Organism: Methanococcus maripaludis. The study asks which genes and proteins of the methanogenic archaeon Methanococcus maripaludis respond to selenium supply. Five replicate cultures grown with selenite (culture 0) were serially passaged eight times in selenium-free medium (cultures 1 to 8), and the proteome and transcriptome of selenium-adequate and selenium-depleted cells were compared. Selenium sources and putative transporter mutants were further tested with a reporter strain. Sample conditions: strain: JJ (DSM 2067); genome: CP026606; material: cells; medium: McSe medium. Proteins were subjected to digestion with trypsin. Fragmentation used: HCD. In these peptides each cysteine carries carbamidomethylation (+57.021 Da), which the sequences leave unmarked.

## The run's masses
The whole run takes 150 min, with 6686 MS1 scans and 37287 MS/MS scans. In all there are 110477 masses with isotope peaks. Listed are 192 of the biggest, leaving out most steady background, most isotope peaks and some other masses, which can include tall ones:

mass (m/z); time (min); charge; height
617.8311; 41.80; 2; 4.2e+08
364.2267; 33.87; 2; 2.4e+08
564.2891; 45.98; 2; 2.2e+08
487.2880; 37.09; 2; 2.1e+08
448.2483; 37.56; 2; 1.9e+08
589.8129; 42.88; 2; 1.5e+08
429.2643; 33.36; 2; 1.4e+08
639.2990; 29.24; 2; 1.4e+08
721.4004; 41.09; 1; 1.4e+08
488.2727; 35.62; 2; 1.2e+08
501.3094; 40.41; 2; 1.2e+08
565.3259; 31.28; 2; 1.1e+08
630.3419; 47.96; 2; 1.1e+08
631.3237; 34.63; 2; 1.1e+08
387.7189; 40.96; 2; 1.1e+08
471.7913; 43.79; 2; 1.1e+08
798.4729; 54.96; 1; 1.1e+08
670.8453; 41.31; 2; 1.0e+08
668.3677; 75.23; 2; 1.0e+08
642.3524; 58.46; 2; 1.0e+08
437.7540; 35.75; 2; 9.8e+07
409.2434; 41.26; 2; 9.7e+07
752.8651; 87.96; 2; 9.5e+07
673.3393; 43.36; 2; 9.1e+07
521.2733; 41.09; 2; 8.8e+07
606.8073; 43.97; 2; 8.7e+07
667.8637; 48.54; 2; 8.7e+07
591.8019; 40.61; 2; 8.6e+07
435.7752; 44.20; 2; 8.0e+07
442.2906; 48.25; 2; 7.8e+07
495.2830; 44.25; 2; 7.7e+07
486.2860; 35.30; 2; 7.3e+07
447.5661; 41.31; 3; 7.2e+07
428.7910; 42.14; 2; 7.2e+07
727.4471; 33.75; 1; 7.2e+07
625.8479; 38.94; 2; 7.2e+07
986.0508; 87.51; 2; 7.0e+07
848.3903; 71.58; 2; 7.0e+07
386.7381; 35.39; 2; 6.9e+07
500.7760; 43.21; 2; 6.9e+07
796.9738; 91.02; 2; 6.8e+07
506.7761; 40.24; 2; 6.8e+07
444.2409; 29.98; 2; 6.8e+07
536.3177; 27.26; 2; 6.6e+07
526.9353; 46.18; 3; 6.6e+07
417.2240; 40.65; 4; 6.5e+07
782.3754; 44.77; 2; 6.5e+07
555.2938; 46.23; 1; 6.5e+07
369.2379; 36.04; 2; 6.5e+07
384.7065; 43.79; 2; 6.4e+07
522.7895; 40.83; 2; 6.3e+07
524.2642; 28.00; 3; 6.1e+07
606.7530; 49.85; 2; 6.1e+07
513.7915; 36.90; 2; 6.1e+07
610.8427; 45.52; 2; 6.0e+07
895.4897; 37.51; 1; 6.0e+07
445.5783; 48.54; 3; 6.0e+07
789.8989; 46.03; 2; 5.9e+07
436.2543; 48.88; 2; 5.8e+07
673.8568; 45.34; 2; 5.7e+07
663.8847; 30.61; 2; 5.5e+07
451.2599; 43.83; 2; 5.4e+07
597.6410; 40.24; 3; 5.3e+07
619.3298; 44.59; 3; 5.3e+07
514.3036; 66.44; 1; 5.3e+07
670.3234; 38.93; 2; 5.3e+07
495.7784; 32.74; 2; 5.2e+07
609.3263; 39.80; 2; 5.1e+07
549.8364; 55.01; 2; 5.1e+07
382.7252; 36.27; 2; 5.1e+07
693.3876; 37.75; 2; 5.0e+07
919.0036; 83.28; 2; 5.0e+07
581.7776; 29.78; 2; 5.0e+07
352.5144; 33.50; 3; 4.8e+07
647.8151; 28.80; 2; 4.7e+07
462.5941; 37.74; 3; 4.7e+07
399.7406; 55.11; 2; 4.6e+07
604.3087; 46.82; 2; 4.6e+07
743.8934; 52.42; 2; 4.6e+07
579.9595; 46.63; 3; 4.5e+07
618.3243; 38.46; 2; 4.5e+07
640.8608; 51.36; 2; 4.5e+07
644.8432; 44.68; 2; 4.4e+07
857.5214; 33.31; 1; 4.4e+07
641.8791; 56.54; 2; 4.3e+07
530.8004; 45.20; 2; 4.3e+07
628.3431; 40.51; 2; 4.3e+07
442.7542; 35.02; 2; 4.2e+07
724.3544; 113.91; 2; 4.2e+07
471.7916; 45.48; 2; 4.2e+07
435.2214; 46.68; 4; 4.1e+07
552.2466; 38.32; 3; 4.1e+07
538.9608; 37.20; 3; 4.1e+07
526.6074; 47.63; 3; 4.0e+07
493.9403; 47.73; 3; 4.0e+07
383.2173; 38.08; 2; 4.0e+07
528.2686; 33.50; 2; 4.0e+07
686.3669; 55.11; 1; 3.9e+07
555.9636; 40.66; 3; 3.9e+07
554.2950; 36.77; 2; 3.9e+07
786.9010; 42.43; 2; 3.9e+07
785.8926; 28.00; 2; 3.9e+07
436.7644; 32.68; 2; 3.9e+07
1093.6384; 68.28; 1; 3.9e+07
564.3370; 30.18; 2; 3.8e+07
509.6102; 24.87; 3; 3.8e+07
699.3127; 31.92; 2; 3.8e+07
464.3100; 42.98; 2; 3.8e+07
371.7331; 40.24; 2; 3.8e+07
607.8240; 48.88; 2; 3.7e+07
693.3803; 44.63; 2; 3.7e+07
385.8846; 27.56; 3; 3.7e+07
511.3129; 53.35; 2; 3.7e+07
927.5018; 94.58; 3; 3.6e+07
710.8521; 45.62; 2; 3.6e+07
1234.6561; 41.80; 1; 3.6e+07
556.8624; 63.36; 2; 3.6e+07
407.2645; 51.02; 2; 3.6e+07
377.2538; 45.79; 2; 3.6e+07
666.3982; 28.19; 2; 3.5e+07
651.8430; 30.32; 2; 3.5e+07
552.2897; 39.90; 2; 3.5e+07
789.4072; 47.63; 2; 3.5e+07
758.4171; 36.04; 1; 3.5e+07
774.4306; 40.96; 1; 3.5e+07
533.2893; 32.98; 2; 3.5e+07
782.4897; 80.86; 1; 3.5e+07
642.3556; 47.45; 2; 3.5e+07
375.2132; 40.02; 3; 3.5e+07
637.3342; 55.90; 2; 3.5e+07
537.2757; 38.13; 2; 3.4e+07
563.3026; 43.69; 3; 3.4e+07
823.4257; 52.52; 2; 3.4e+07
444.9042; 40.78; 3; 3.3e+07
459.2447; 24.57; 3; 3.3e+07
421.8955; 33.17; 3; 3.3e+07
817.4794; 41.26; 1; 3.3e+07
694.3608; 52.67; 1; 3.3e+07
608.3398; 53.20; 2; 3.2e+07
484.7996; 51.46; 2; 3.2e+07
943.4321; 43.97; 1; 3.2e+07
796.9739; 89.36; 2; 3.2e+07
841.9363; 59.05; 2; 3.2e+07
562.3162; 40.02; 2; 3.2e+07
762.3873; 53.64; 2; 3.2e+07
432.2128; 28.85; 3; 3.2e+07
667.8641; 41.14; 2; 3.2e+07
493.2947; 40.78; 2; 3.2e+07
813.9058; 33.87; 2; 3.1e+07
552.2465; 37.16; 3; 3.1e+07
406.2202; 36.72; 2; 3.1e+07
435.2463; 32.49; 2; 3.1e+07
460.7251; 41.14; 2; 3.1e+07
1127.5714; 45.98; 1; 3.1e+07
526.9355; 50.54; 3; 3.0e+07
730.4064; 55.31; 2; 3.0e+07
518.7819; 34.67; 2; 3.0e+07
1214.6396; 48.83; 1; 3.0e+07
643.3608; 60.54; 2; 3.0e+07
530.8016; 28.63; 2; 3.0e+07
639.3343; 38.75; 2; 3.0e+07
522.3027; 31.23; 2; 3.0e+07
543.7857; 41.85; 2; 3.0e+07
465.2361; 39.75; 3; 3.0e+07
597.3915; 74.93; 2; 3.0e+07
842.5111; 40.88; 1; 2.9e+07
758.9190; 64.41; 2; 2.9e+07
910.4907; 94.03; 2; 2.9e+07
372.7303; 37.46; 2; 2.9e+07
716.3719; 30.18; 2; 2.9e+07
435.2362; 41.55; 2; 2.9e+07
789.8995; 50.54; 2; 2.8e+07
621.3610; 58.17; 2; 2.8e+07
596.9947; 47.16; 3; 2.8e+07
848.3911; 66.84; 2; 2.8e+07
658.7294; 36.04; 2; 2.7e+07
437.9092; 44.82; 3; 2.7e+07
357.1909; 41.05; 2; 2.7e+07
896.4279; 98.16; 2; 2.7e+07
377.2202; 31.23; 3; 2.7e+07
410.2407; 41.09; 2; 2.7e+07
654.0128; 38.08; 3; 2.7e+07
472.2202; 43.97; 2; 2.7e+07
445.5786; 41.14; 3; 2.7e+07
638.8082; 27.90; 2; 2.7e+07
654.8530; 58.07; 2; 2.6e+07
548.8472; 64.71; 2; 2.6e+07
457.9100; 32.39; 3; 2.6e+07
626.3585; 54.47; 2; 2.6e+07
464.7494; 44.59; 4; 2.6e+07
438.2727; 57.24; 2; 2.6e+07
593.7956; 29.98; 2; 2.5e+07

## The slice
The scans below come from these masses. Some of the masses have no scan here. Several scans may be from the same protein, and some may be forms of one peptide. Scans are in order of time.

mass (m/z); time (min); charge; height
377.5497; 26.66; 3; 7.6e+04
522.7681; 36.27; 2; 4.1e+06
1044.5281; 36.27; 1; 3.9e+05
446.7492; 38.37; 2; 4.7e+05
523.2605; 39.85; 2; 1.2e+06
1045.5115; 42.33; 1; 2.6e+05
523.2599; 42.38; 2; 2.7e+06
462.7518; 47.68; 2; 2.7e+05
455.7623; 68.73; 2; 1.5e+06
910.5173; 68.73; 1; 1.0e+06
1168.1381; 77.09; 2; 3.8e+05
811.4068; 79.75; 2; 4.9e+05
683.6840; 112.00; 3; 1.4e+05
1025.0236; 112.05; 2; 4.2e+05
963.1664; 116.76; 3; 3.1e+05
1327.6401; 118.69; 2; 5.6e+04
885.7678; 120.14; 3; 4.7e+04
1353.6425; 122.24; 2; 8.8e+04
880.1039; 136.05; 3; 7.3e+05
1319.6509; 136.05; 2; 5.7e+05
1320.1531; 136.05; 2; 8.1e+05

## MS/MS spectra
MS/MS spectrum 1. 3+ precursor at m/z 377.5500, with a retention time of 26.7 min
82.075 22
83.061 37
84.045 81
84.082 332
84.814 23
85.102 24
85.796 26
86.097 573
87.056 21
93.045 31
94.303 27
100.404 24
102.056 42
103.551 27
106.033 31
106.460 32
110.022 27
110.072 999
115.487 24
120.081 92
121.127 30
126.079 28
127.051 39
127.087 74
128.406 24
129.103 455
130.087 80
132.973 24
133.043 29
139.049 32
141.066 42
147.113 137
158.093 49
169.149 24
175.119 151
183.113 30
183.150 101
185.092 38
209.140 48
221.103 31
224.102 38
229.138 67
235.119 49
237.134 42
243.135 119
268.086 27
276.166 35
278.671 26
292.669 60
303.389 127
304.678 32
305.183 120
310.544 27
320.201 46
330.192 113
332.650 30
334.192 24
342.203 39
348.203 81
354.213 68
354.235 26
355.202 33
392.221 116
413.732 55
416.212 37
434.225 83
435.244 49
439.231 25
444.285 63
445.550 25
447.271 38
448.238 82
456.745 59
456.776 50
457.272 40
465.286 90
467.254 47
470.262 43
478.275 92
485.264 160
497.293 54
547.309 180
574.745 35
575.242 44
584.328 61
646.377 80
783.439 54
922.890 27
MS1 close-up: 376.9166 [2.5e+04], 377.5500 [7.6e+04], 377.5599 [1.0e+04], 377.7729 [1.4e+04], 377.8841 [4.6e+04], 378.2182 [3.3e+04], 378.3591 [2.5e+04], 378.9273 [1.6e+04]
Annotated peaks: 84.045 [imm. E-H2O] | 84.082 [imm. K-NH3] | 86.097 [imm. L/I] | 102.056 [imm. E] | 110.072 [imm. H] | 129.103 [y_1-H2O+] | 130.087 [y_1-NH3+] | 147.113 [y_1+] | 209.140 [internal HV-CO] | 235.119 [b_2+] | 237.134 [internal HV] | 243.135 [b_4++] | 292.669 [b_5++] | 305.183 [y_3+] | 330.192 [b_3-H2O+] | 342.203 [internal VLE] | 348.203 [b_3+] | 392.221 [y_7++] | 413.732 [b_7++] | 416.212 [y_4-H2O+] | 434.225 [y_4+] | 447.271 [internal PIHV] | 467.254 [b_4-H2O+] | 485.264 [b_4+] | 497.293 [y_9++] | 547.309 [y_5+] | 584.328 [b_5+] | 646.377 [y_6+] | 783.439 [y_7+]
Peptide: HPIHVLESAK (prob. 50%) or HPIHVIESAK (prob. 50%)
I/L variants: identical fragment masses.

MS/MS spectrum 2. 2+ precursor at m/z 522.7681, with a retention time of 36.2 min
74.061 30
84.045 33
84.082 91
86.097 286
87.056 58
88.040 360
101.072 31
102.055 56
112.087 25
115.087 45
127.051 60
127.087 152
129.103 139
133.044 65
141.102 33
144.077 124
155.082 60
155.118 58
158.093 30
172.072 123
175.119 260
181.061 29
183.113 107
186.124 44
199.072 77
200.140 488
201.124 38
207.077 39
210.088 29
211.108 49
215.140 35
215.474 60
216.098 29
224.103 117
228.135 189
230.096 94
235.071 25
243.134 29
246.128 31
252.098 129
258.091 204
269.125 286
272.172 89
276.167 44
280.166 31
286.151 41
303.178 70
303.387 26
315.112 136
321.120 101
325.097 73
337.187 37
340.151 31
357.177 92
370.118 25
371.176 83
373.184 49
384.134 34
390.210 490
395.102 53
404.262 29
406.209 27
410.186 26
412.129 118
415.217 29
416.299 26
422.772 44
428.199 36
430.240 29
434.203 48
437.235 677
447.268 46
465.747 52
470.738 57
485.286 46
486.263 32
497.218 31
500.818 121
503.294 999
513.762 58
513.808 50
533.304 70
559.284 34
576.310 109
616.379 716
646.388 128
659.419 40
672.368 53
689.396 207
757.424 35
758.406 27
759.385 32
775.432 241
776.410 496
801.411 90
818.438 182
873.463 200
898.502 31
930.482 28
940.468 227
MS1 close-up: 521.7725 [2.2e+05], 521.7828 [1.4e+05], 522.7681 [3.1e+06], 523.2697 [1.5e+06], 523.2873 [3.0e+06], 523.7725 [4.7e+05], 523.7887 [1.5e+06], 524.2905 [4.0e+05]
Annotated peaks: 84.045 [imm. Q-NH3] | 86.097 [imm. L/I] | 87.056 [a_1+] | 101.072 [imm. Q] | 112.087 [imm. R-NH3] | 127.087 [internal GP-CO] | 133.044 [imm. C(cam)] | 144.077 [a_2+] | 155.082 [internal GP] | 158.093 [y_1-NH3+] | 172.072 [b_2+] | 175.119 [y_1+] | 183.113 [internal LS-H2O] | 201.124 [internal LS] | 216.098 [internal SQ] | 230.096 [internal PC-CO] | 252.098 [b_3-NH3+] | 258.091 [internal PC] | 269.125 [b_3+] | 286.151 [y_2-NH3+] | 303.178 [y_2+] | 315.112 [internal GPC] | 371.176 [internal PCI] | 373.184 [y_3-NH3+] | 390.210 [y_3+] | 412.129 [b_4-NH3+] | 428.199 [internal GPCI] | 437.235 [y_7++] | 465.747 [y_8++] | 485.286 [y_4-H2O+] | 486.263 [y_4-NH3+] | 503.294 [y_4+] | 513.762 [precursor-H2O++] | 616.379 [y_5+] | 758.406 [y_6-H2O+] | 759.385 [y_6-NH3+] | 776.410 [y_6+] | 873.463 [y_7+] | 930.482 [y_8+]
Peptide: NGPCILSQR (prob. 99%)

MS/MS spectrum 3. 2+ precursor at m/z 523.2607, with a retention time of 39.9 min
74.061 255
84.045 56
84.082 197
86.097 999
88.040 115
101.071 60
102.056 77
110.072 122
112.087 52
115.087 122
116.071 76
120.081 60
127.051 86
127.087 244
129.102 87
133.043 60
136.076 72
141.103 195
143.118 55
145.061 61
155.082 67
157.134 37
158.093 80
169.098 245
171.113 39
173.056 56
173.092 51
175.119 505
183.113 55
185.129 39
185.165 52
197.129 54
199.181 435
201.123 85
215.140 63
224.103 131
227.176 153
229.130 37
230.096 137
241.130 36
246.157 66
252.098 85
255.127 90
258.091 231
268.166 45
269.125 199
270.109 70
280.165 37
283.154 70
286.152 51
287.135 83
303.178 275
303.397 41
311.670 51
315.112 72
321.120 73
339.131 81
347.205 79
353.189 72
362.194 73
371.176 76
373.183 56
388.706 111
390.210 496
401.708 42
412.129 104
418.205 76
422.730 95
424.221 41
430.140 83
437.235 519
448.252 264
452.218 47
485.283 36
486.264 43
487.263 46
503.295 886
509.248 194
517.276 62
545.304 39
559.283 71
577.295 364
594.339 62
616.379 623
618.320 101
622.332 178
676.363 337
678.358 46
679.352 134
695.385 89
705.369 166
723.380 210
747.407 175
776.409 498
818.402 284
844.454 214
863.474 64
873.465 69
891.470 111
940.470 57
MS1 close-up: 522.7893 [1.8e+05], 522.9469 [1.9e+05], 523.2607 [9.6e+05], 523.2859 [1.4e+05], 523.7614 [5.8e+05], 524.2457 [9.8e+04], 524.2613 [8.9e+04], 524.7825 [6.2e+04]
Relative to scan 2, the neutral mass is about 0.99 Da heavier. The peaks in common include scan 2's y_1+, y_2+, y_3+, y_4+, y_5+, y_6+, y_7+ and y_7++. Moved by the same mass: that scan's b_2+ to 173.056, b_3+ to 270.109.
Annotated peaks: 84.045 [imm. Q-NH3] | 86.097 [imm. L/I] | 88.040 [a_1+] | 101.071 [imm. Q] | 112.087 [imm. R-NH3] | 127.087 [internal GP-CO] | 133.043 [imm. C(cam)] | 145.061 [a_2+] | 155.082 [internal GP] | 158.093 [y_1-NH3+] | 173.056 [b_2+] | 175.119 [y_1+] | 183.113 [internal LS-H2O] | 199.181 [internal IL-CO] | 201.123 [internal LS] | 227.176 [internal IL] | 230.096 [internal PC-CO] | 252.098 [b_3-H2O+] | 258.091 [internal PC] | 270.109 [b_3+] | 286.152 [y_2-NH3+] | 303.178 [y_2+] | 315.112 [internal GPC] | 371.176 [internal PCI] | 373.183 [y_3-NH3+] | 388.706 [y_6++] | 390.210 [y_3+] | 412.129 [b_4-H2O+] | 430.140 [b_4+] | 437.235 [y_7++] | 485.283 [y_4-H2O+] | 486.264 [y_4-NH3+] | 503.295 [y_4+] | 616.379 [y_5+] | 776.409 [y_6+] | 873.465 [y_7+]
Peptide: N(+0.98)GPCILSQR (prob. 99%)

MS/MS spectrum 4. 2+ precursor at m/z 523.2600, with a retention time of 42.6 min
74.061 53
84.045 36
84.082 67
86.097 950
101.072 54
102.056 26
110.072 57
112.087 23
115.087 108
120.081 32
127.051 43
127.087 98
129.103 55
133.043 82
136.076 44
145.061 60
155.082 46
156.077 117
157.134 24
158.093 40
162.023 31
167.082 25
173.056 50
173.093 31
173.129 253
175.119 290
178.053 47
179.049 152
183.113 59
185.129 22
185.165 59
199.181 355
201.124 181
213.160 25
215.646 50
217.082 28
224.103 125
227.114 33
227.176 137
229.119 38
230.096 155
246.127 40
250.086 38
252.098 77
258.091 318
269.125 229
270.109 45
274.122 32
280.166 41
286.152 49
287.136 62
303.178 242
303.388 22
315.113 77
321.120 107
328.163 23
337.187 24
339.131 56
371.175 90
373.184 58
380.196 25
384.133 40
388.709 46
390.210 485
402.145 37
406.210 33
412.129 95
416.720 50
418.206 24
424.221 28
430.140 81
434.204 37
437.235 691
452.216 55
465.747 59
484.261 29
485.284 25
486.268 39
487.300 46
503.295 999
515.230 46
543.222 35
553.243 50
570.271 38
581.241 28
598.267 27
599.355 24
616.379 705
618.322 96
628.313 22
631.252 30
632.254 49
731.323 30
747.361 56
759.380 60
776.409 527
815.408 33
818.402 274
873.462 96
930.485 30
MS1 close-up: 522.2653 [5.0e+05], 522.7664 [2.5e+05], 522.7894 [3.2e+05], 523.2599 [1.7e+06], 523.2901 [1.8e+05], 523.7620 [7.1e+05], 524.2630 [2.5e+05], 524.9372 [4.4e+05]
Same precursor as scan 3, but 3 min later. Recurring here: scan 3's y_2+, y_3+, y_4+, y_5+, y_6+, y_6++, y_7+ and y_7++.
Annotated peaks: 84.045 [imm. Q-NH3] | 86.097 [imm. L/I] | 101.072 [imm. Q] | 112.087 [imm. R-NH3] | 127.087 [internal GP-CO] | 133.043 [imm. C(cam)] | 145.061 [a_2+] | 155.082 [internal GP] | 158.093 [y_1-NH3+] | 173.056 [b_2+] | 173.129 [internal LS-CO] | 175.119 [y_1+] | 183.113 [internal LS-H2O] | 199.181 [internal IL-CO] | 201.124 [internal LS] | 227.176 [internal IL] | 230.096 [internal PC-CO] | 246.127 [internal CI-CO] | 252.098 [b_3-H2O+] | 258.091 [internal PC] | 270.109 [b_3+] | 274.122 [internal CI] | 286.152 [y_2-NH3+] | 303.178 [y_2+] | 315.113 [internal GPC] | 371.175 [internal PCI] | 373.184 [y_3-NH3+] | 380.196 [y_6-NH3++] | 388.709 [y_6++] | 390.210 [y_3+] | 402.145 [a_4+] | 412.129 [b_4-H2O+] | 430.140 [b_4+] | 437.235 [y_7++] | 465.747 [y_8++] | 484.261 [internal PCIL] | 485.284 [y_4-H2O+] | 486.268 [y_4-NH3+] | 503.295 [y_4+] | 515.230 [a_5+] | 543.222 [b_5+] | 599.355 [y_5-NH3+] | 616.379 [y_5+] | 759.380 [y_6-NH3+] | 776.409 [y_6+] | 873.462 [y_7+] | 930.485 [y_8+]
Peptide: N(+0.98)GPCILSQR (prob. 99%)

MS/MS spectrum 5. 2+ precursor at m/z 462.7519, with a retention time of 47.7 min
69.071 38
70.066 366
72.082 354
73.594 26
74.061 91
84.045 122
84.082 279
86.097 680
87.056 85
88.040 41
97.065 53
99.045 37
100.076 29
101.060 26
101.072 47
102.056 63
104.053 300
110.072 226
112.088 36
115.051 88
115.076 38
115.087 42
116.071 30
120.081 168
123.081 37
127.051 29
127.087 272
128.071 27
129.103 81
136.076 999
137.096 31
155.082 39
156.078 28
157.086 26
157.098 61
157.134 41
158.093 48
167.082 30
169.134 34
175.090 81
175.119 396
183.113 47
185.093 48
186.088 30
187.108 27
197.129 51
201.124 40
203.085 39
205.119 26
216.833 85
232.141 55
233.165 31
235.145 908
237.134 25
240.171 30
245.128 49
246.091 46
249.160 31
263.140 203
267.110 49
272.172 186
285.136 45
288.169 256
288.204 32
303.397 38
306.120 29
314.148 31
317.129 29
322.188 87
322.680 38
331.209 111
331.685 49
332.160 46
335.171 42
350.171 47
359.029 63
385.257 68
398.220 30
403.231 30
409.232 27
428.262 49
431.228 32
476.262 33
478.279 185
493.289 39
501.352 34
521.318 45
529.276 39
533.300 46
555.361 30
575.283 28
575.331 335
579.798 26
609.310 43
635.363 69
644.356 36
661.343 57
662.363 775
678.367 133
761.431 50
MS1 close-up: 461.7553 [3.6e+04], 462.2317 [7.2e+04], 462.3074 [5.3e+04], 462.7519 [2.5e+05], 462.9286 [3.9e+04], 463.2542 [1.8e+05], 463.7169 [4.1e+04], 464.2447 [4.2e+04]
Annotated peaks: 70.066 [imm. P] | 72.082 [imm. V] | 112.088 [imm. R-NH3] | 120.081 [imm. F] | 129.103 [internal VG-CO] | 136.076 [imm. Y] | 157.098 [internal VG] | 158.093 [y_1-NH3+] | 167.082 [internal SP-H2O] | 175.119 [y_1+] | 185.093 [internal SP] | 187.108 [internal VS] | 232.141 [y_2+] | 235.145 [a_2+] | 245.128 [b_2-H2O+] | 263.140 [b_2+] | 288.169 [y_5++] | 322.680 [y_6-H2O++] | 331.209 [y_3+] | 331.685 [y_6++] | 332.160 [b_3-H2O+] | 350.171 [b_3+] | 431.228 [internal VSPF] | 478.279 [y_4+] | 575.331 [y_5+] | 644.356 [y_6-H2O+] | 662.363 [y_6+] | 761.431 [y_7+]
Peptide: YVSPFVGR (prob. 99%)

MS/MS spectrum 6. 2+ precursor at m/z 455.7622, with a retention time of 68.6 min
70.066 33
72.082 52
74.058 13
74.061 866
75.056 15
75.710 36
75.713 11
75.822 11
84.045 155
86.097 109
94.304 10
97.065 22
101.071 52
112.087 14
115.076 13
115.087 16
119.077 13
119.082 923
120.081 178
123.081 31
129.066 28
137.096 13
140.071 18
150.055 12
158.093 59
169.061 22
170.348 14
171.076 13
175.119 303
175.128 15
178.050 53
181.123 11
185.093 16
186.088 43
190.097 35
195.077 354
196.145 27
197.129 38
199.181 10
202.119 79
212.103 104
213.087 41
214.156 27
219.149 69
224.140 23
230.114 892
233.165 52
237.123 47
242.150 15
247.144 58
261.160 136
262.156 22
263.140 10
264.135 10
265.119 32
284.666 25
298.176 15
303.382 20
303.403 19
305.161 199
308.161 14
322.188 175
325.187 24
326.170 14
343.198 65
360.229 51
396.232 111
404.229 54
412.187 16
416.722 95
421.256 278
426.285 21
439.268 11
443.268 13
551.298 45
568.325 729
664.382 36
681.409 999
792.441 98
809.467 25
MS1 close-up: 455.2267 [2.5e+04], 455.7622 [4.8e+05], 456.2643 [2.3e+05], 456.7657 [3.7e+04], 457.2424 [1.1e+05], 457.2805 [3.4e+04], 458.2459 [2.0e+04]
Annotated peaks: 72.082 [imm. V] | 74.061 [a_1+] | 84.045 [imm. Q-NH3] | 86.097 [imm. L/I] | 101.071 [imm. Q] | 112.087 [imm. R-NH3] | 120.081 [imm. F] | 158.093 [y_1-NH3+] | 175.119 [y_1+] | 202.119 [a_2+] | 212.103 [b_2-H2O+] | 213.087 [b_2-NH3+] | 214.156 [internal QL-CO] | 219.149 [internal FV-CO] | 230.114 [b_2+] | 233.165 [internal LF-CO] | 242.150 [internal QL] | 247.144 [internal FV] | 261.160 [internal LF] | 284.666 [y_4++] | 305.161 [y_2-NH3+] | 322.188 [y_2+] | 325.187 [b_3-H2O+] | 326.170 [b_3-NH3+] | 343.198 [b_3+] | 360.229 [internal LFV] | 404.229 [y_3-NH3+] | 421.256 [y_3+] | 551.298 [y_4-NH3+] | 568.325 [y_4+] | 664.382 [y_5-NH3+] | 681.409 [y_5+] | 792.441 [y_6-NH3+] | 809.467 [y_6+]
Peptide: TQLFVFR (prob. 99%)

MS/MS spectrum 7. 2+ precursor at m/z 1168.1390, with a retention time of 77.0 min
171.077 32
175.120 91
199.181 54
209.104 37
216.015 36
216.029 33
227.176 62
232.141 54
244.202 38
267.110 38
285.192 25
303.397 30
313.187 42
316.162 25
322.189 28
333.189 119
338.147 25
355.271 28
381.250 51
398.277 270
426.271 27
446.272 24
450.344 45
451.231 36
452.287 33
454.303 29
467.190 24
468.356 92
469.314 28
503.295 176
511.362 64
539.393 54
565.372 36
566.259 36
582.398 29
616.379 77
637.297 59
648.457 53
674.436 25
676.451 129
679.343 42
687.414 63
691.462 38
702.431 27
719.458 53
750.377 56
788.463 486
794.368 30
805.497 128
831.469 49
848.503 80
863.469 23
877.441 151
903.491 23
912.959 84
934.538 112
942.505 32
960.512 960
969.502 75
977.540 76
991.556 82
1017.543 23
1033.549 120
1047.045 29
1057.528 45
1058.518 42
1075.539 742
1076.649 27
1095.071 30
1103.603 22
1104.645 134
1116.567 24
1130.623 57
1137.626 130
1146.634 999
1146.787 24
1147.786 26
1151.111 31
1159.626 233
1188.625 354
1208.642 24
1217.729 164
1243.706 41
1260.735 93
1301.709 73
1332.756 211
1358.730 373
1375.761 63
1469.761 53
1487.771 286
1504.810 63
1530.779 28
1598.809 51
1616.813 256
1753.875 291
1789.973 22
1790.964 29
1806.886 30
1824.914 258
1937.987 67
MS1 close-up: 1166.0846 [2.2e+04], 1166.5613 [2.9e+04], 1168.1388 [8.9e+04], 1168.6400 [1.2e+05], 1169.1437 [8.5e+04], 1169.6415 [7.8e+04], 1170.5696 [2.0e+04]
Annotated peaks: no assignments
Peptide: unidentified

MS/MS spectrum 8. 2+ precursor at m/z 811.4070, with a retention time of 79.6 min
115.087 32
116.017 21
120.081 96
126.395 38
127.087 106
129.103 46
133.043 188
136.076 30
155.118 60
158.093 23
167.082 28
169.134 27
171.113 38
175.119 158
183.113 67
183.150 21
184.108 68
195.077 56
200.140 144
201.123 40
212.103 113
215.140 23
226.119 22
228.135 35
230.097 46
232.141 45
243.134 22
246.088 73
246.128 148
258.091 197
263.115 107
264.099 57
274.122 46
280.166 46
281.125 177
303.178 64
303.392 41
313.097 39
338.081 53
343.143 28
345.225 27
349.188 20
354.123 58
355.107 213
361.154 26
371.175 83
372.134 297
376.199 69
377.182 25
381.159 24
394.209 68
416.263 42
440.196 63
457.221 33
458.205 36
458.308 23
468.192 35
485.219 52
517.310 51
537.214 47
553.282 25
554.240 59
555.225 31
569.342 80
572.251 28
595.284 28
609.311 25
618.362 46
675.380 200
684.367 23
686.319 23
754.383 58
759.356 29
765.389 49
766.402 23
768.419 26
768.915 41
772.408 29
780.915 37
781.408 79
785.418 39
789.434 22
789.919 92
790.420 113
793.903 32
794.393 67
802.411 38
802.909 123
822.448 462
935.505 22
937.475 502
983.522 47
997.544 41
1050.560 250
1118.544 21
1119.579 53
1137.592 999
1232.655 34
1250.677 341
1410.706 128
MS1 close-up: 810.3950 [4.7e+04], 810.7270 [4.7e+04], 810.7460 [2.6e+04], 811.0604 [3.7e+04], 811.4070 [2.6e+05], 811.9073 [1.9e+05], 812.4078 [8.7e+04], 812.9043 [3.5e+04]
Annotated peaks: 120.081 [imm. F] | 133.043 [imm. C(cam)] | 158.093 [y_1-NH3+] | 175.119 [y_1+] | 183.113 [internal IS-H2O] | 184.108 [a_2+] | 195.077 [b_2-NH3+] | 201.123 [internal IS] | 212.103 [b_2+] | 215.140 [internal TL] | 230.097 [internal PC-CO] | 232.141 [y_2+] | 246.128 [internal CI-CO] | 258.091 [internal PC] | 274.122 [internal CI] | 303.178 [y_3+] | 343.143 [internal CIS-H2O] | 354.123 [b_3-H2O+] | 355.107 [b_3-NH3+] | 361.154 [internal CIS] | 371.175 [internal PCI] | 372.134 [b_3+] | 416.263 [y_4+] | 457.221 [a_4+] | 458.205 [internal PCIS] | 468.192 [b_4-NH3+] | 485.219 [b_4+] | 517.310 [y_5+] | 554.240 [b_5-H2O+] | 555.225 [b_5-NH3+] | 572.251 [b_5+] | 618.362 [y_6+] | 675.380 [y_7+] | 686.319 [internal PCISID] | 754.383 [y_14++] | 822.448 [y_8+] | 937.475 [y_9+] | 1050.560 [y_10+] | 1119.579 [y_11-H2O+] | 1137.592 [y_11+] | 1232.655 [y_12-H2O+] | 1250.677 [y_12+] | 1410.706 [y_13+]
Peptide: NPCISIDFGTTLAGR (prob. 99%)

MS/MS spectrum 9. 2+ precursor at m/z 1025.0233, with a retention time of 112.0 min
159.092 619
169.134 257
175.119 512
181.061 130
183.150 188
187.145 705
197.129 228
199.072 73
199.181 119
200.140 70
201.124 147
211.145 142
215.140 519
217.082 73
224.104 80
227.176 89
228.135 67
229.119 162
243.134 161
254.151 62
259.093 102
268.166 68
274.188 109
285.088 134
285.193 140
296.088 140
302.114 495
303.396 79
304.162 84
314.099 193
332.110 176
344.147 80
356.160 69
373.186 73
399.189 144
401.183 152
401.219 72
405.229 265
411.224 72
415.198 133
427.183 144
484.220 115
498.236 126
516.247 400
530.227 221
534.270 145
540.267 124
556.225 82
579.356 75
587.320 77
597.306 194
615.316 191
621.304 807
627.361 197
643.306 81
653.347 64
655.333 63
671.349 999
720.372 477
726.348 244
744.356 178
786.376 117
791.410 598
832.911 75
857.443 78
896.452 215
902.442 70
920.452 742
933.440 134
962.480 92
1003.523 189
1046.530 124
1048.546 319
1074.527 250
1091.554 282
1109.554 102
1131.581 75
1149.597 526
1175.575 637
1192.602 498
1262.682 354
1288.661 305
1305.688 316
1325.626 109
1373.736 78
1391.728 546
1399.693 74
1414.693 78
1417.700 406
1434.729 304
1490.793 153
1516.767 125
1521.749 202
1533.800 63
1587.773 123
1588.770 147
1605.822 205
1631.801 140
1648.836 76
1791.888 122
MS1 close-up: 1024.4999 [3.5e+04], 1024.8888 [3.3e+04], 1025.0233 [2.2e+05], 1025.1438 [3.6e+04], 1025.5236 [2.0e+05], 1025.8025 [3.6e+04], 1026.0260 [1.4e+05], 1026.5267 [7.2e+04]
Annotated peaks: 159.092 [imm. W] | 175.119 [y_1+] | 187.145 [a_2+] | 197.129 [b_2-H2O+] | 199.072 [internal SE-H2O] | 201.124 [internal VE-CO] | 215.140 [b_2+] | 217.082 [internal SE] | 229.119 [internal VE] | 243.134 [internal EL] | 274.188 [y_2+] | 302.114 [internal WD] | 344.147 [internal DVE] | 401.183 [internal WDV] | 401.219 [b_3+] | 405.229 [y_3+] | 415.198 [internal IWD] | 498.236 [b_4-H2O+] | 516.247 [b_4+] | 530.227 [internal WDVE] | 534.270 [y_4+] | 587.320 [a_5+] | 597.306 [b_5-H2O+] | 615.316 [b_5+] | 621.304 [y_5+] | 653.347 [y_11++] | 720.372 [y_6+] | 726.348 [b_6-H2O+] | 744.356 [b_6+] | 791.410 [y_7+] | 857.443 [b_7+] | 902.442 [y_8-H2O+] | 920.452 [y_8+] | 1074.527 [y_9-NH3+] | 1091.554 [y_9+] | 1175.575 [y_10-NH3+] | 1192.602 [y_10+] | 1288.661 [y_11-NH3+] | 1305.688 [y_11+] | 1417.700 [y_12-NH3+] | 1434.729 [y_12+] | 1516.767 [y_13-NH3+] | 1533.800 [y_13+] | 1631.801 [y_14-NH3+] | 1648.836 [y_14+]
Peptide: TIWDVELTK(+43.01)EAVSEMVR (prob. 90%)

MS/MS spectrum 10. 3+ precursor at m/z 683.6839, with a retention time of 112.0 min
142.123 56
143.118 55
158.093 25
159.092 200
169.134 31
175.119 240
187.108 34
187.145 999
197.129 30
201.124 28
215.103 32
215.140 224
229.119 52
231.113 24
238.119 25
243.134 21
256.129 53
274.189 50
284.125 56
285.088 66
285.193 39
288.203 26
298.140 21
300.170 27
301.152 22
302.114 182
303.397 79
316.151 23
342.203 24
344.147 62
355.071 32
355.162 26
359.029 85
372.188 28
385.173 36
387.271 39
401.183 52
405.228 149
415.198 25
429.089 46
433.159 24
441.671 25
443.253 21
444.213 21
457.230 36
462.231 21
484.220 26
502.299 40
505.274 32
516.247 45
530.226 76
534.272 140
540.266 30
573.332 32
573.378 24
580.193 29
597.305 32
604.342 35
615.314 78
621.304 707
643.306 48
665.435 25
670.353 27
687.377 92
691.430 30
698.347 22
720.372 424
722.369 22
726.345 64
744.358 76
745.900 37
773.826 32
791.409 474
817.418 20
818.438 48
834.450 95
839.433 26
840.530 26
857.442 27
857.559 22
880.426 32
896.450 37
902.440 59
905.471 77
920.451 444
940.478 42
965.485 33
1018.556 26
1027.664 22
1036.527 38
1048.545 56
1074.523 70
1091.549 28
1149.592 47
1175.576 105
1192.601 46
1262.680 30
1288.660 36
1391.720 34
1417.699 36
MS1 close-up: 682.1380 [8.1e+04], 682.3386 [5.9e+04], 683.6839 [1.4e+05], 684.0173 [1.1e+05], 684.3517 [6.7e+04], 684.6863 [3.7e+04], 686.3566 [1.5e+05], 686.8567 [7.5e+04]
Same neutral mass as scan 9, at another charge and at about the same time. Shared peaks include that scan's y_3+, y_4+, y_5+, y_6+, y_7+, y_8+, y_9+ and y_10+.
Annotated peaks: 158.093 [y_1-NH3+] | 159.092 [imm. W] | 175.119 [y_1+] | 187.108 [internal VS] | 187.145 [a_2+] | 197.129 [b_2-H2O+] | 201.124 [internal VE-CO] | 215.103 [internal DV] | 215.140 [b_2+] | 229.119 [internal VE] | 243.134 [internal EL] | 274.189 [y_2+] | 298.140 [internal VSE-H2O] | 300.170 [internal IW] | 301.152 [internal K(+43.01)E] | 302.114 [internal WD] | 316.151 [internal VSE] | 342.203 [internal VEL] | 344.147 [internal DVE] | 372.188 [internal K(+43.01)EA] | 401.183 [internal WDV] | 405.228 [y_3+] | 415.198 [internal IWD] | 443.253 [internal VELT] | 457.230 [internal DVEL] | 516.247 [b_4+] | 530.226 [internal WDVE] | 534.272 [y_4+] | 597.305 [b_5-H2O+] | 615.314 [b_5+] | 621.304 [y_5+] | 720.372 [y_6+] | 726.345 [b_6-H2O+] | 744.358 [b_6+] | 791.409 [y_7+] | 839.433 [b_7-H2O+] | 857.442 [b_7+] | 902.440 [y_8-H2O+] | 920.451 [y_8+] | 940.478 [b_8-H2O+] | 965.485 [y_16-H2O++] | 1074.523 [y_9-NH3+] | 1091.549 [y_9+] | 1175.576 [y_10-NH3+] | 1192.601 [y_10+] | 1288.660 [y_11-NH3+] | 1417.699 [y_12-NH3+]
Peptide: TIWDVELTK(+43.01)EAVSEMVR (prob. 90%)

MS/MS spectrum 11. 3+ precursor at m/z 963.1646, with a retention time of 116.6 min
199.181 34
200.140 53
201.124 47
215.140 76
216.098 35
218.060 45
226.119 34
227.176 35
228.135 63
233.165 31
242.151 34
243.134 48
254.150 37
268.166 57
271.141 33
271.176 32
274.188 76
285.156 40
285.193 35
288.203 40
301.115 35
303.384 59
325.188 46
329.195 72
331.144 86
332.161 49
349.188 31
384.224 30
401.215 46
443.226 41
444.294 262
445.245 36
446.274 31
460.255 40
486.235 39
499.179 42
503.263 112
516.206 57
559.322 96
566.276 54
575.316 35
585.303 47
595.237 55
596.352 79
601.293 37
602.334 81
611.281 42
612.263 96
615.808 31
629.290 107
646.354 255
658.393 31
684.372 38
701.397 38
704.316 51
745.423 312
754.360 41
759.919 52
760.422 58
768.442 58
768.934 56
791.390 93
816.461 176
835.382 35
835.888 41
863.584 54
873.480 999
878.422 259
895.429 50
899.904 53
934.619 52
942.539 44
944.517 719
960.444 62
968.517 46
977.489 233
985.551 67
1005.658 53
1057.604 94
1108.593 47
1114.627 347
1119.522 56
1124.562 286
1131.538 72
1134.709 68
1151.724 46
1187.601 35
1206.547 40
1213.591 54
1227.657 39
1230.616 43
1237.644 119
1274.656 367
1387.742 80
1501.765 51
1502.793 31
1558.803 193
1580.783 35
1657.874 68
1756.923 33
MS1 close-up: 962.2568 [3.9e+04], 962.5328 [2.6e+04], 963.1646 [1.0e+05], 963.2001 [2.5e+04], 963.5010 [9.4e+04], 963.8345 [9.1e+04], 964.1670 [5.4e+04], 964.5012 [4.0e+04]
Annotated peaks: no assignments
Peptide: unidentified

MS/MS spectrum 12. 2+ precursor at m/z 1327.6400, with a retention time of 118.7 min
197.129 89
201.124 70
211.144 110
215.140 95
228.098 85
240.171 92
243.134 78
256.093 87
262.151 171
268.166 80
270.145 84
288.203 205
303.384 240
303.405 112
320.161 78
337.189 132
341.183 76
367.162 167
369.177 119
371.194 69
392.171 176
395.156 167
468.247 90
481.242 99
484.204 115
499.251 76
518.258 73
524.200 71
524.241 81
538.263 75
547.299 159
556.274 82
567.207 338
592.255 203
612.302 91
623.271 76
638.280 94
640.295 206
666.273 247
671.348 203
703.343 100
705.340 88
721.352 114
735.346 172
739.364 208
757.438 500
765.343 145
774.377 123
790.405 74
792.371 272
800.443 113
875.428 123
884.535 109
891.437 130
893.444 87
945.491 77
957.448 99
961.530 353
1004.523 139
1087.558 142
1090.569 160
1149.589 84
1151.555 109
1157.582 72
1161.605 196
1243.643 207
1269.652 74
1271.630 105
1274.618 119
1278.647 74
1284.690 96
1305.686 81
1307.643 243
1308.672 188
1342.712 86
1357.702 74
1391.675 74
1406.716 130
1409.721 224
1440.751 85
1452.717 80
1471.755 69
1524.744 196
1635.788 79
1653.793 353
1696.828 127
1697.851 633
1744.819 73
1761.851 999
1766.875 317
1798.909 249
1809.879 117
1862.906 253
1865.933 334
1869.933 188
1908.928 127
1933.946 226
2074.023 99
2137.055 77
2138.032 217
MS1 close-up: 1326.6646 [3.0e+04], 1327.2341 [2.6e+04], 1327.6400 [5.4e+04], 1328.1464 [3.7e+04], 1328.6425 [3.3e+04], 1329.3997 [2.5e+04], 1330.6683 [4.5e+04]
Annotated peaks: 228.098 [b_3-H2O+] | 270.145 [internal ATP] | 320.161 [internal FAT] | 371.194 [internal LAEG] | 392.171 [y_3+] | 499.251 [b_6-H2O+] | 556.274 [b_7-H2O+] | 592.255 [y_5+] | 703.343 [b_8-H2O+] | 705.340 [y_6+] | 721.352 [b_8+] | 774.377 [b_9-H2O+] | 792.371 [y_7+] | 875.428 [b_10-H2O+] | 891.437 [y_8+] | 893.444 [b_10+] | 1004.523 [y_9+] | 1087.558 [y_10-CH4SO+] | 1151.555 [y_10+] | 1243.643 [y_12-CH4SO+] | 1307.643 [y_12+] | 1342.712 [y_13-CH4SO+] | 1406.716 [y_13+] | 1471.755 [y_14-CH4SO+] | 1697.851 [y_16-CH4SO+] | 1744.819 [y_16-NH3+] | 1761.851 [y_16+] | 1798.909 [y_17-CH4SO+] | 1862.906 [b_19+] | 1869.933 [y_18-CH4SO+] | 1933.946 [y_18+] | 2074.023 [y_20-CH4SO+] | 2138.032 [y_20+]
Peptide: STGVTAGFATPEEVGVM(+15.99)IVSLAEGCR (prob. 90%)

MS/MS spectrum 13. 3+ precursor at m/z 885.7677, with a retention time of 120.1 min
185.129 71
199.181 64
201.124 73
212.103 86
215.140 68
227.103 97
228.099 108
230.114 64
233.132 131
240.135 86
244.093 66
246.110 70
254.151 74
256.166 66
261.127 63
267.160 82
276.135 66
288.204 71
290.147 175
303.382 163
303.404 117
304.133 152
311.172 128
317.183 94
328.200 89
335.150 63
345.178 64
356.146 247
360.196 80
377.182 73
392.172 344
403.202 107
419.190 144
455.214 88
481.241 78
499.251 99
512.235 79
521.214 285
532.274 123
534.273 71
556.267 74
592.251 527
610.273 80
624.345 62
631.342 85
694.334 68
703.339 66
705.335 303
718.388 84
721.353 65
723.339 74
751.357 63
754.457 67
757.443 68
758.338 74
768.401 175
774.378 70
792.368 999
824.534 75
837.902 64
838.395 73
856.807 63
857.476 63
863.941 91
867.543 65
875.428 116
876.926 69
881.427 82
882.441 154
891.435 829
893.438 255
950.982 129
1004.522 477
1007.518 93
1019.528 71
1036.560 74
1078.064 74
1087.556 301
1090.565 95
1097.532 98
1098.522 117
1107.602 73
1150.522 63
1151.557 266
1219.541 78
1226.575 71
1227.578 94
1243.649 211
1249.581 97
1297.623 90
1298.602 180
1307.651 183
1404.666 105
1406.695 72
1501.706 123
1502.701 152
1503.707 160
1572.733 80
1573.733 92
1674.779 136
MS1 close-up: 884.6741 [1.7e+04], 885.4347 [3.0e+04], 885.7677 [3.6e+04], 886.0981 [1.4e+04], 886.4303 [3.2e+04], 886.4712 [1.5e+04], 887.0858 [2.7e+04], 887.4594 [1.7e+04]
Annotated peaks: 185.129 [internal LA] | 201.124 [internal VT] | 212.103 [internal TAG-H2O] | 227.103 [internal PE] | 228.099 [b_3-H2O+] | 230.114 [internal TAG] | 233.132 [internal M(+15.99)I-CO] | 246.110 [b_3+] | 256.166 [internal VGV] | 261.127 [internal M(+15.99)I] | 276.135 [internal AGF] | 304.133 [internal GVM(+15.99)] | 317.183 [a_4+] | 335.150 [y_2+] | 345.178 [b_4+] | 356.146 [internal PEE] | 360.196 [internal VM(+15.99)I] | 377.182 [internal TAGF] | 392.172 [y_3+] | 403.202 [internal VGVM(+15.99)] | 455.214 [internal PEEV] | 499.251 [b_6-H2O+] | 512.235 [internal PEEVG] | 521.214 [y_4+] | 592.251 [y_5+] | 703.339 [b_8-H2O+] | 705.335 [y_6+] | 721.353 [b_8+] | 774.378 [b_9-H2O+] | 792.368 [y_7+] | 875.428 [b_10-H2O+] | 881.427 [y_16++] | 891.435 [y_8+] | 893.438 [b_10+] | 1004.522 [y_9+] | 1087.556 [y_10-CH4SO+] | 1151.557 [y_10+] | 1243.649 [y_12-CH4SO+] | 1307.651 [y_12+] | 1404.666 [b_15+]
Peptide: STGVTAGFATPEEVGVM(+15.99)IVSLAEGCR at M+1 (prob. 99%)

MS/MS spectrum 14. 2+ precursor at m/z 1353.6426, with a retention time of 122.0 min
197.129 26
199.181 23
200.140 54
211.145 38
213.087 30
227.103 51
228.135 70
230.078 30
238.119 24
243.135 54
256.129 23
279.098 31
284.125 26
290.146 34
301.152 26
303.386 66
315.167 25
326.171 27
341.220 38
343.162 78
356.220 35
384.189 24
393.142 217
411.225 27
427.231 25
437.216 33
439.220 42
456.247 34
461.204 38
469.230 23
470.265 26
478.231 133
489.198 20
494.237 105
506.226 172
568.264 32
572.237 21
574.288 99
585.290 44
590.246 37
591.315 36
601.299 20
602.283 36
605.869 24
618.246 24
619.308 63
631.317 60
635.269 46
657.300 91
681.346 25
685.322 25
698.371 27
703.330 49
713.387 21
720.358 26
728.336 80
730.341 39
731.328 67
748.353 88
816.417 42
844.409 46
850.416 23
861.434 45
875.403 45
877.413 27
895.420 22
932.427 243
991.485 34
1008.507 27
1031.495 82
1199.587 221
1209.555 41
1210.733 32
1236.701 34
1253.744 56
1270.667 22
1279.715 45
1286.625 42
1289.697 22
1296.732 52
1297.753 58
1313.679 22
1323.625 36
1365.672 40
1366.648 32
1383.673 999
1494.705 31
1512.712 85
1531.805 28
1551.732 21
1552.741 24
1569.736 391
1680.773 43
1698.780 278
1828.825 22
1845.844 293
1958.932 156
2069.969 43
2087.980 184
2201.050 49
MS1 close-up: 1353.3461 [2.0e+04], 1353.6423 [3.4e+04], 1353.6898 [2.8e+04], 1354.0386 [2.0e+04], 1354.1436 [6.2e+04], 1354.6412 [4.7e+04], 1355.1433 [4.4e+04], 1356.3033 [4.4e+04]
Annotated peaks: 200.140 [internal NL-CO] | 227.103 [internal EP] | 228.135 [internal NL] | 230.078 [internal DN] | 238.119 [internal SPA-H2O] | 243.135 [internal IE] | 256.129 [internal SPA] | 279.098 [b_2+] | 284.125 [internal GEP] | 290.146 [y_2+] | 341.220 [internal NLI] | 343.162 [internal DNL] | 356.220 [internal LIE] | 393.142 [b_3+] | 437.216 [y_3+] | 456.247 [internal DNLI] | 470.265 [internal NLIE] | 478.231 [a_4+] | 489.198 [b_4-NH3+] | 494.237 [y_4+] | 506.226 [b_4+] | 591.315 [a_5+] | 601.299 [b_5-H2O+] | 602.283 [b_5-NH3+] | 619.308 [b_5+] | 657.300 [y_5+] | 720.358 [a_6+] | 728.336 [y_6+] | 730.341 [b_6-H2O+] | 731.328 [b_6-NH3+] | 748.353 [b_6+] | 844.409 [b_7-NH3+] | 861.434 [b_7+] | 875.403 [y_7+] | 932.427 [y_8+] | 991.485 [b_8-NH3+] | 1008.507 [b_8+] | 1031.495 [y_9+] | 1199.587 [y_11+] | 1286.625 [y_12+] | 1323.625 [b_11+] | 1365.672 [y_13-H2O+] | 1366.648 [y_13-NH3+] | 1383.673 [y_13+] | 1494.705 [y_14-H2O+] | 1512.712 [y_14+] | 1551.732 [y_15-H2O+] | 1552.741 [y_15-H2O+ M+1] | 1569.736 [y_15+] | 1680.773 [y_16-H2O+] | 1698.780 [y_16+] | 1828.825 [y_17-NH3+] | 1845.844 [y_17+] | 1958.932 [y_18+] | 2069.969 [y_19-H2O+] | 2087.980 [y_19+] | 2201.050 [y_20+]
Peptide: YDNLIELFEGEPSPAVGFAYGFDR (prob. 99%)

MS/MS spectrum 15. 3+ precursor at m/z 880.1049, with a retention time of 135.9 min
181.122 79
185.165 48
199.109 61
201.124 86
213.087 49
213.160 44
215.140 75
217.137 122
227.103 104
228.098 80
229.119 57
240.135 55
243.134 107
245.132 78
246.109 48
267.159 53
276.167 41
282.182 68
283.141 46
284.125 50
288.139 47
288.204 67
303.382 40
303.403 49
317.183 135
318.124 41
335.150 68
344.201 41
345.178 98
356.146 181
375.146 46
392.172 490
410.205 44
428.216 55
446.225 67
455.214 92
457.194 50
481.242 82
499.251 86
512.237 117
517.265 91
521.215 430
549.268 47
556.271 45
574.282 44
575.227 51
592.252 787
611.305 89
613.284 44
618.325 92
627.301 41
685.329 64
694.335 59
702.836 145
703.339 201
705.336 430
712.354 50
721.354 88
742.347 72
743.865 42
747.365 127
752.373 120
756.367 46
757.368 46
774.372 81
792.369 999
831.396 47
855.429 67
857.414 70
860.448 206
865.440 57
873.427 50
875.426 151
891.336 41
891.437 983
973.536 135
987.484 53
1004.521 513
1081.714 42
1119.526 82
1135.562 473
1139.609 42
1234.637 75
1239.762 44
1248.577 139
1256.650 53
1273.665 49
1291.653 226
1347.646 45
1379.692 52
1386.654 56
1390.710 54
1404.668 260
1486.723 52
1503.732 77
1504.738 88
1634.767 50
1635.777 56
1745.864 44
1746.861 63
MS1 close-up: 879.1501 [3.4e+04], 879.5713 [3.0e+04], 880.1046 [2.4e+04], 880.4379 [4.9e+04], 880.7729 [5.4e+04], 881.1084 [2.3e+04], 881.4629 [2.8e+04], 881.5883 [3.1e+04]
Relative to scan 12, the neutral mass is about 15.97 Da lighter. Shared peaks include that scan's b_8+, y_3+, y_5+, y_6+, y_7+, y_8+ and y_9+. Moved by the same mass: scan 12's y_10+ to 1135.562, y_12+ to 1291.653, y_16+ to 1745.864.
Annotated peaks: 185.165 [internal IV-CO] | 199.109 [internal TP] | 201.124 [internal VT] | 213.160 [internal IV] | 217.137 [internal MI-CO] | 227.103 [internal PE] | 228.098 [b_3-H2O+] | 229.119 [internal EV] | 245.132 [internal MI] | 246.109 [b_3+] | 288.139 [internal GVM] | 317.183 [a_4+] | 318.124 [y_2-NH3+] | 335.150 [y_2+] | 344.201 [internal VMI] | 345.178 [b_4+] | 356.146 [internal PEE] | 375.146 [y_3-NH3+] | 392.172 [y_3+] | 428.216 [b_5-H2O+] | 446.225 [b_5+] | 455.214 [internal PEEV] | 457.194 [internal TPEE] | 499.251 [b_6-H2O+] | 512.237 [internal PEEVG] | 517.265 [b_6+] | 521.215 [y_4+] | 556.271 [b_7-H2O+] | 574.282 [b_7+] | 575.227 [y_5-NH3+] | 592.252 [y_5+] | 611.305 [internal PEEVGV] | 703.339 [b_8-H2O+] | 705.336 [y_6+] | 721.354 [b_8+] | 792.369 [y_7+] | 873.427 [y_16++] | 875.426 [b_10-H2O+] | 891.437 [y_8+] | 1004.521 [y_9+] | 1119.526 [b_12+] | 1135.562 [y_10+] | 1234.637 [y_11+] | 1248.577 [b_13+] | 1291.653 [y_12+] | 1347.646 [b_14+] | 1386.654 [b_15-H2O+] | 1390.710 [y_13+] | 1404.668 [b_15+] | 1503.732 [b_16+] | 1504.738 [b_16+ M+1] | 1634.767 [b_17+] | 1635.777 [b_17+ M+1] | 1745.864 [y_16+] | 1746.861 [y_16+ M+1]
Peptide: STGVTAGFATPEEVGVMIVSLAEGCR (prob. 99%)

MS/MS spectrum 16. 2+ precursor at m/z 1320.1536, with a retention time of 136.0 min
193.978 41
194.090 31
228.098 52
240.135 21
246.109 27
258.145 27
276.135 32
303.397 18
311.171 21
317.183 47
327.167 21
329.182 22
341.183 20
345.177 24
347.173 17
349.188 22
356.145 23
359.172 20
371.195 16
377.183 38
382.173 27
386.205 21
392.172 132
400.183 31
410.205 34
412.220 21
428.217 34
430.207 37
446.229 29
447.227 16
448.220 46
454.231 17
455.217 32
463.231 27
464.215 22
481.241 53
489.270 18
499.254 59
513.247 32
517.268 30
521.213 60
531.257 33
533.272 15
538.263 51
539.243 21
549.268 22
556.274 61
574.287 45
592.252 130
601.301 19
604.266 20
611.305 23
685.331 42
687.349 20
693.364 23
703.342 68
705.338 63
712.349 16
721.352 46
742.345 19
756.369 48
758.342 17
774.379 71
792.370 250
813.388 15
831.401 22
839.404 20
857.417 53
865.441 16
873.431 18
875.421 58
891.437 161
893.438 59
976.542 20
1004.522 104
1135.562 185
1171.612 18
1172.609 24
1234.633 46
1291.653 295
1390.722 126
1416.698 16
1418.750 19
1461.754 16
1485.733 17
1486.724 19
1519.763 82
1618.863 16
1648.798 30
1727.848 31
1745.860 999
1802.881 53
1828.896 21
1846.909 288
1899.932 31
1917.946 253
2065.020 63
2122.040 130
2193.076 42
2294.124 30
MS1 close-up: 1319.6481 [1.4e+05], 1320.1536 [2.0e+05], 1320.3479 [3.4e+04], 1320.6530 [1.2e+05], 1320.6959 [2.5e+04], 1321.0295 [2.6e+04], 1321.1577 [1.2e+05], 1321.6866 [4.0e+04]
Annotated peaks: 228.098 [b_3-H2O+] | 240.135 [internal TGV-H2O] | 246.109 [b_3+] | 258.145 [internal TGV] | 276.135 [internal AGF] | 317.183 [a_4+] | 327.167 [b_4-H2O+] | 329.182 [internal GVTA] | 345.177 [b_4+] | 347.173 [internal AGFA] | 356.145 [internal PEE] | 371.195 [internal LAEG] | 377.183 [internal TAGF] | 392.172 [y_3+] | 428.217 [b_5-H2O+] | 446.229 [b_5+] | 455.217 [internal PEEV] | 489.270 [a_6+] | 499.254 [b_6-H2O+] | 517.268 [b_6+] | 521.213 [y_4+] | 556.274 [b_7-H2O+] | 574.287 [b_7+] | 592.252 [y_5+] | 611.305 [internal PEEVGV] | 687.349 [y_13-NH3++] | 703.342 [b_8-H2O+] | 705.338 [y_6+] | 721.352 [b_8+] | 774.379 [b_9-H2O+] | 792.370 [y_7+] | 865.441 [a_10+] | 873.431 [y_16++] | 875.421 [b_10-H2O+] | 891.437 [y_8+] | 893.438 [b_10+] | 1004.522 [y_9+] | 1135.562 [y_10+] | 1234.633 [y_11+] | 1291.653 [y_12+] | 1390.722 [y_13+] | 1485.733 [b_16-H2O+] | 1486.724 [b_16-H2O+ M+1] | 1519.763 [y_14+] | 1648.798 [y_15+] | 1727.848 [y_16-H2O+] | 1745.860 [y_16+] | 1899.932 [y_18-H2O+] | 1917.946 [y_18+] | 2065.020 [y_19+] | 2122.040 [y_20+] | 2193.076 [y_21+] | 2294.124 [y_22+]
Peptide: STGVTAGFATPEEVGVMIVSLAEGCR at M+1 (prob. 99%)

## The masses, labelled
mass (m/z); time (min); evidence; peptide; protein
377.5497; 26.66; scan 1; HPIHVLESAK (I or L uncertain); tal
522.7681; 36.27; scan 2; NGPCILSQR; Methanogenesis marker 14 protein (A0A7J9NPY3)
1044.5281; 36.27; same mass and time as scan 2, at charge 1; NGPCILSQR; Methanogenesis marker 14 protein (A0A7J9NPY3)
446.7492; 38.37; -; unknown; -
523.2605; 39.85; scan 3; N(+0.98)GPCILSQR; Methanogenesis marker 14 protein (A0A7J9NPY3)
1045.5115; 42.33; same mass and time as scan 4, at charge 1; N(+0.98)GPCILSQR; Methanogenesis marker 14 protein (A0A7J9NPY3)
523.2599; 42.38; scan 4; N(+0.98)GPCILSQR; Methanogenesis marker 14 protein (A0A7J9NPY3)
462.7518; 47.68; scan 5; YVSPFVGR; tal
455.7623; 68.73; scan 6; TQLFVFR; hisS
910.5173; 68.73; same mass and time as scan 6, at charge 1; TQLFVFR; hisS
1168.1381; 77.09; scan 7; unknown; -
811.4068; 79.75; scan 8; NPCISIDFGTTLAGR; Methanogenesis marker 14 protein (A0A7J9NPY3)
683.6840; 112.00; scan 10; TIWDVELTK(+43.01)EAVSEMVR; Methanogenesis marker 14 protein (A0A7J9NPY3)
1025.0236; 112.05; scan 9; TIWDVELTK(+43.01)EAVSEMVR; Methanogenesis marker 14 protein (A0A7J9NPY3)
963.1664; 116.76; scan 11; unknown; -
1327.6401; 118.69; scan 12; STGVTAGFATPEEVGVM(+15.99)IVSLAEGCR; Methanogenesis marker 14 protein (A0A7J9NPY3)
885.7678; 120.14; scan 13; STGVTAGFATPEEVGVM(+15.99)IVSLAEGCR at M+1; Methanogenesis marker 14 protein (A0A7J9NPY3)
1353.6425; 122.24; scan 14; YDNLIELFEGEPSPAVGFAYGFDR; hisS
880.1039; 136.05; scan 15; STGVTAGFATPEEVGVMIVSLAEGCR; Methanogenesis marker 14 protein (A0A7J9NPY3)
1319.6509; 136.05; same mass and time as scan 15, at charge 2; STGVTAGFATPEEVGVMIVSLAEGCR; Methanogenesis marker 14 protein (A0A7J9NPY3)
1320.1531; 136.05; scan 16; STGVTAGFATPEEVGVMIVSLAEGCR at M+1; Methanogenesis marker 14 protein (A0A7J9NPY3)

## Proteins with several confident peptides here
- Scans 1 and 5: 2 peptides of Probable transaldolase (tal, Q6LXP1). These scans cover residues 125-132 and 167-176 of its 215 residues.
- Scans 2, 3, 4, 8, 9, 10, 12, 13, 15 and 16: 4 peptides of Methanogenesis marker 14 protein (H0S71_02800, A0A7J9NPY3). These scans cover residues 97-113, 136-161, 236-250 and 473-481 of its 492 residues.
- Scans 6 and 14: 2 peptides of Histidine--tRNA ligase (hisS, P60921). These scans cover residues 59-65 and 291-314 of its 416 residues.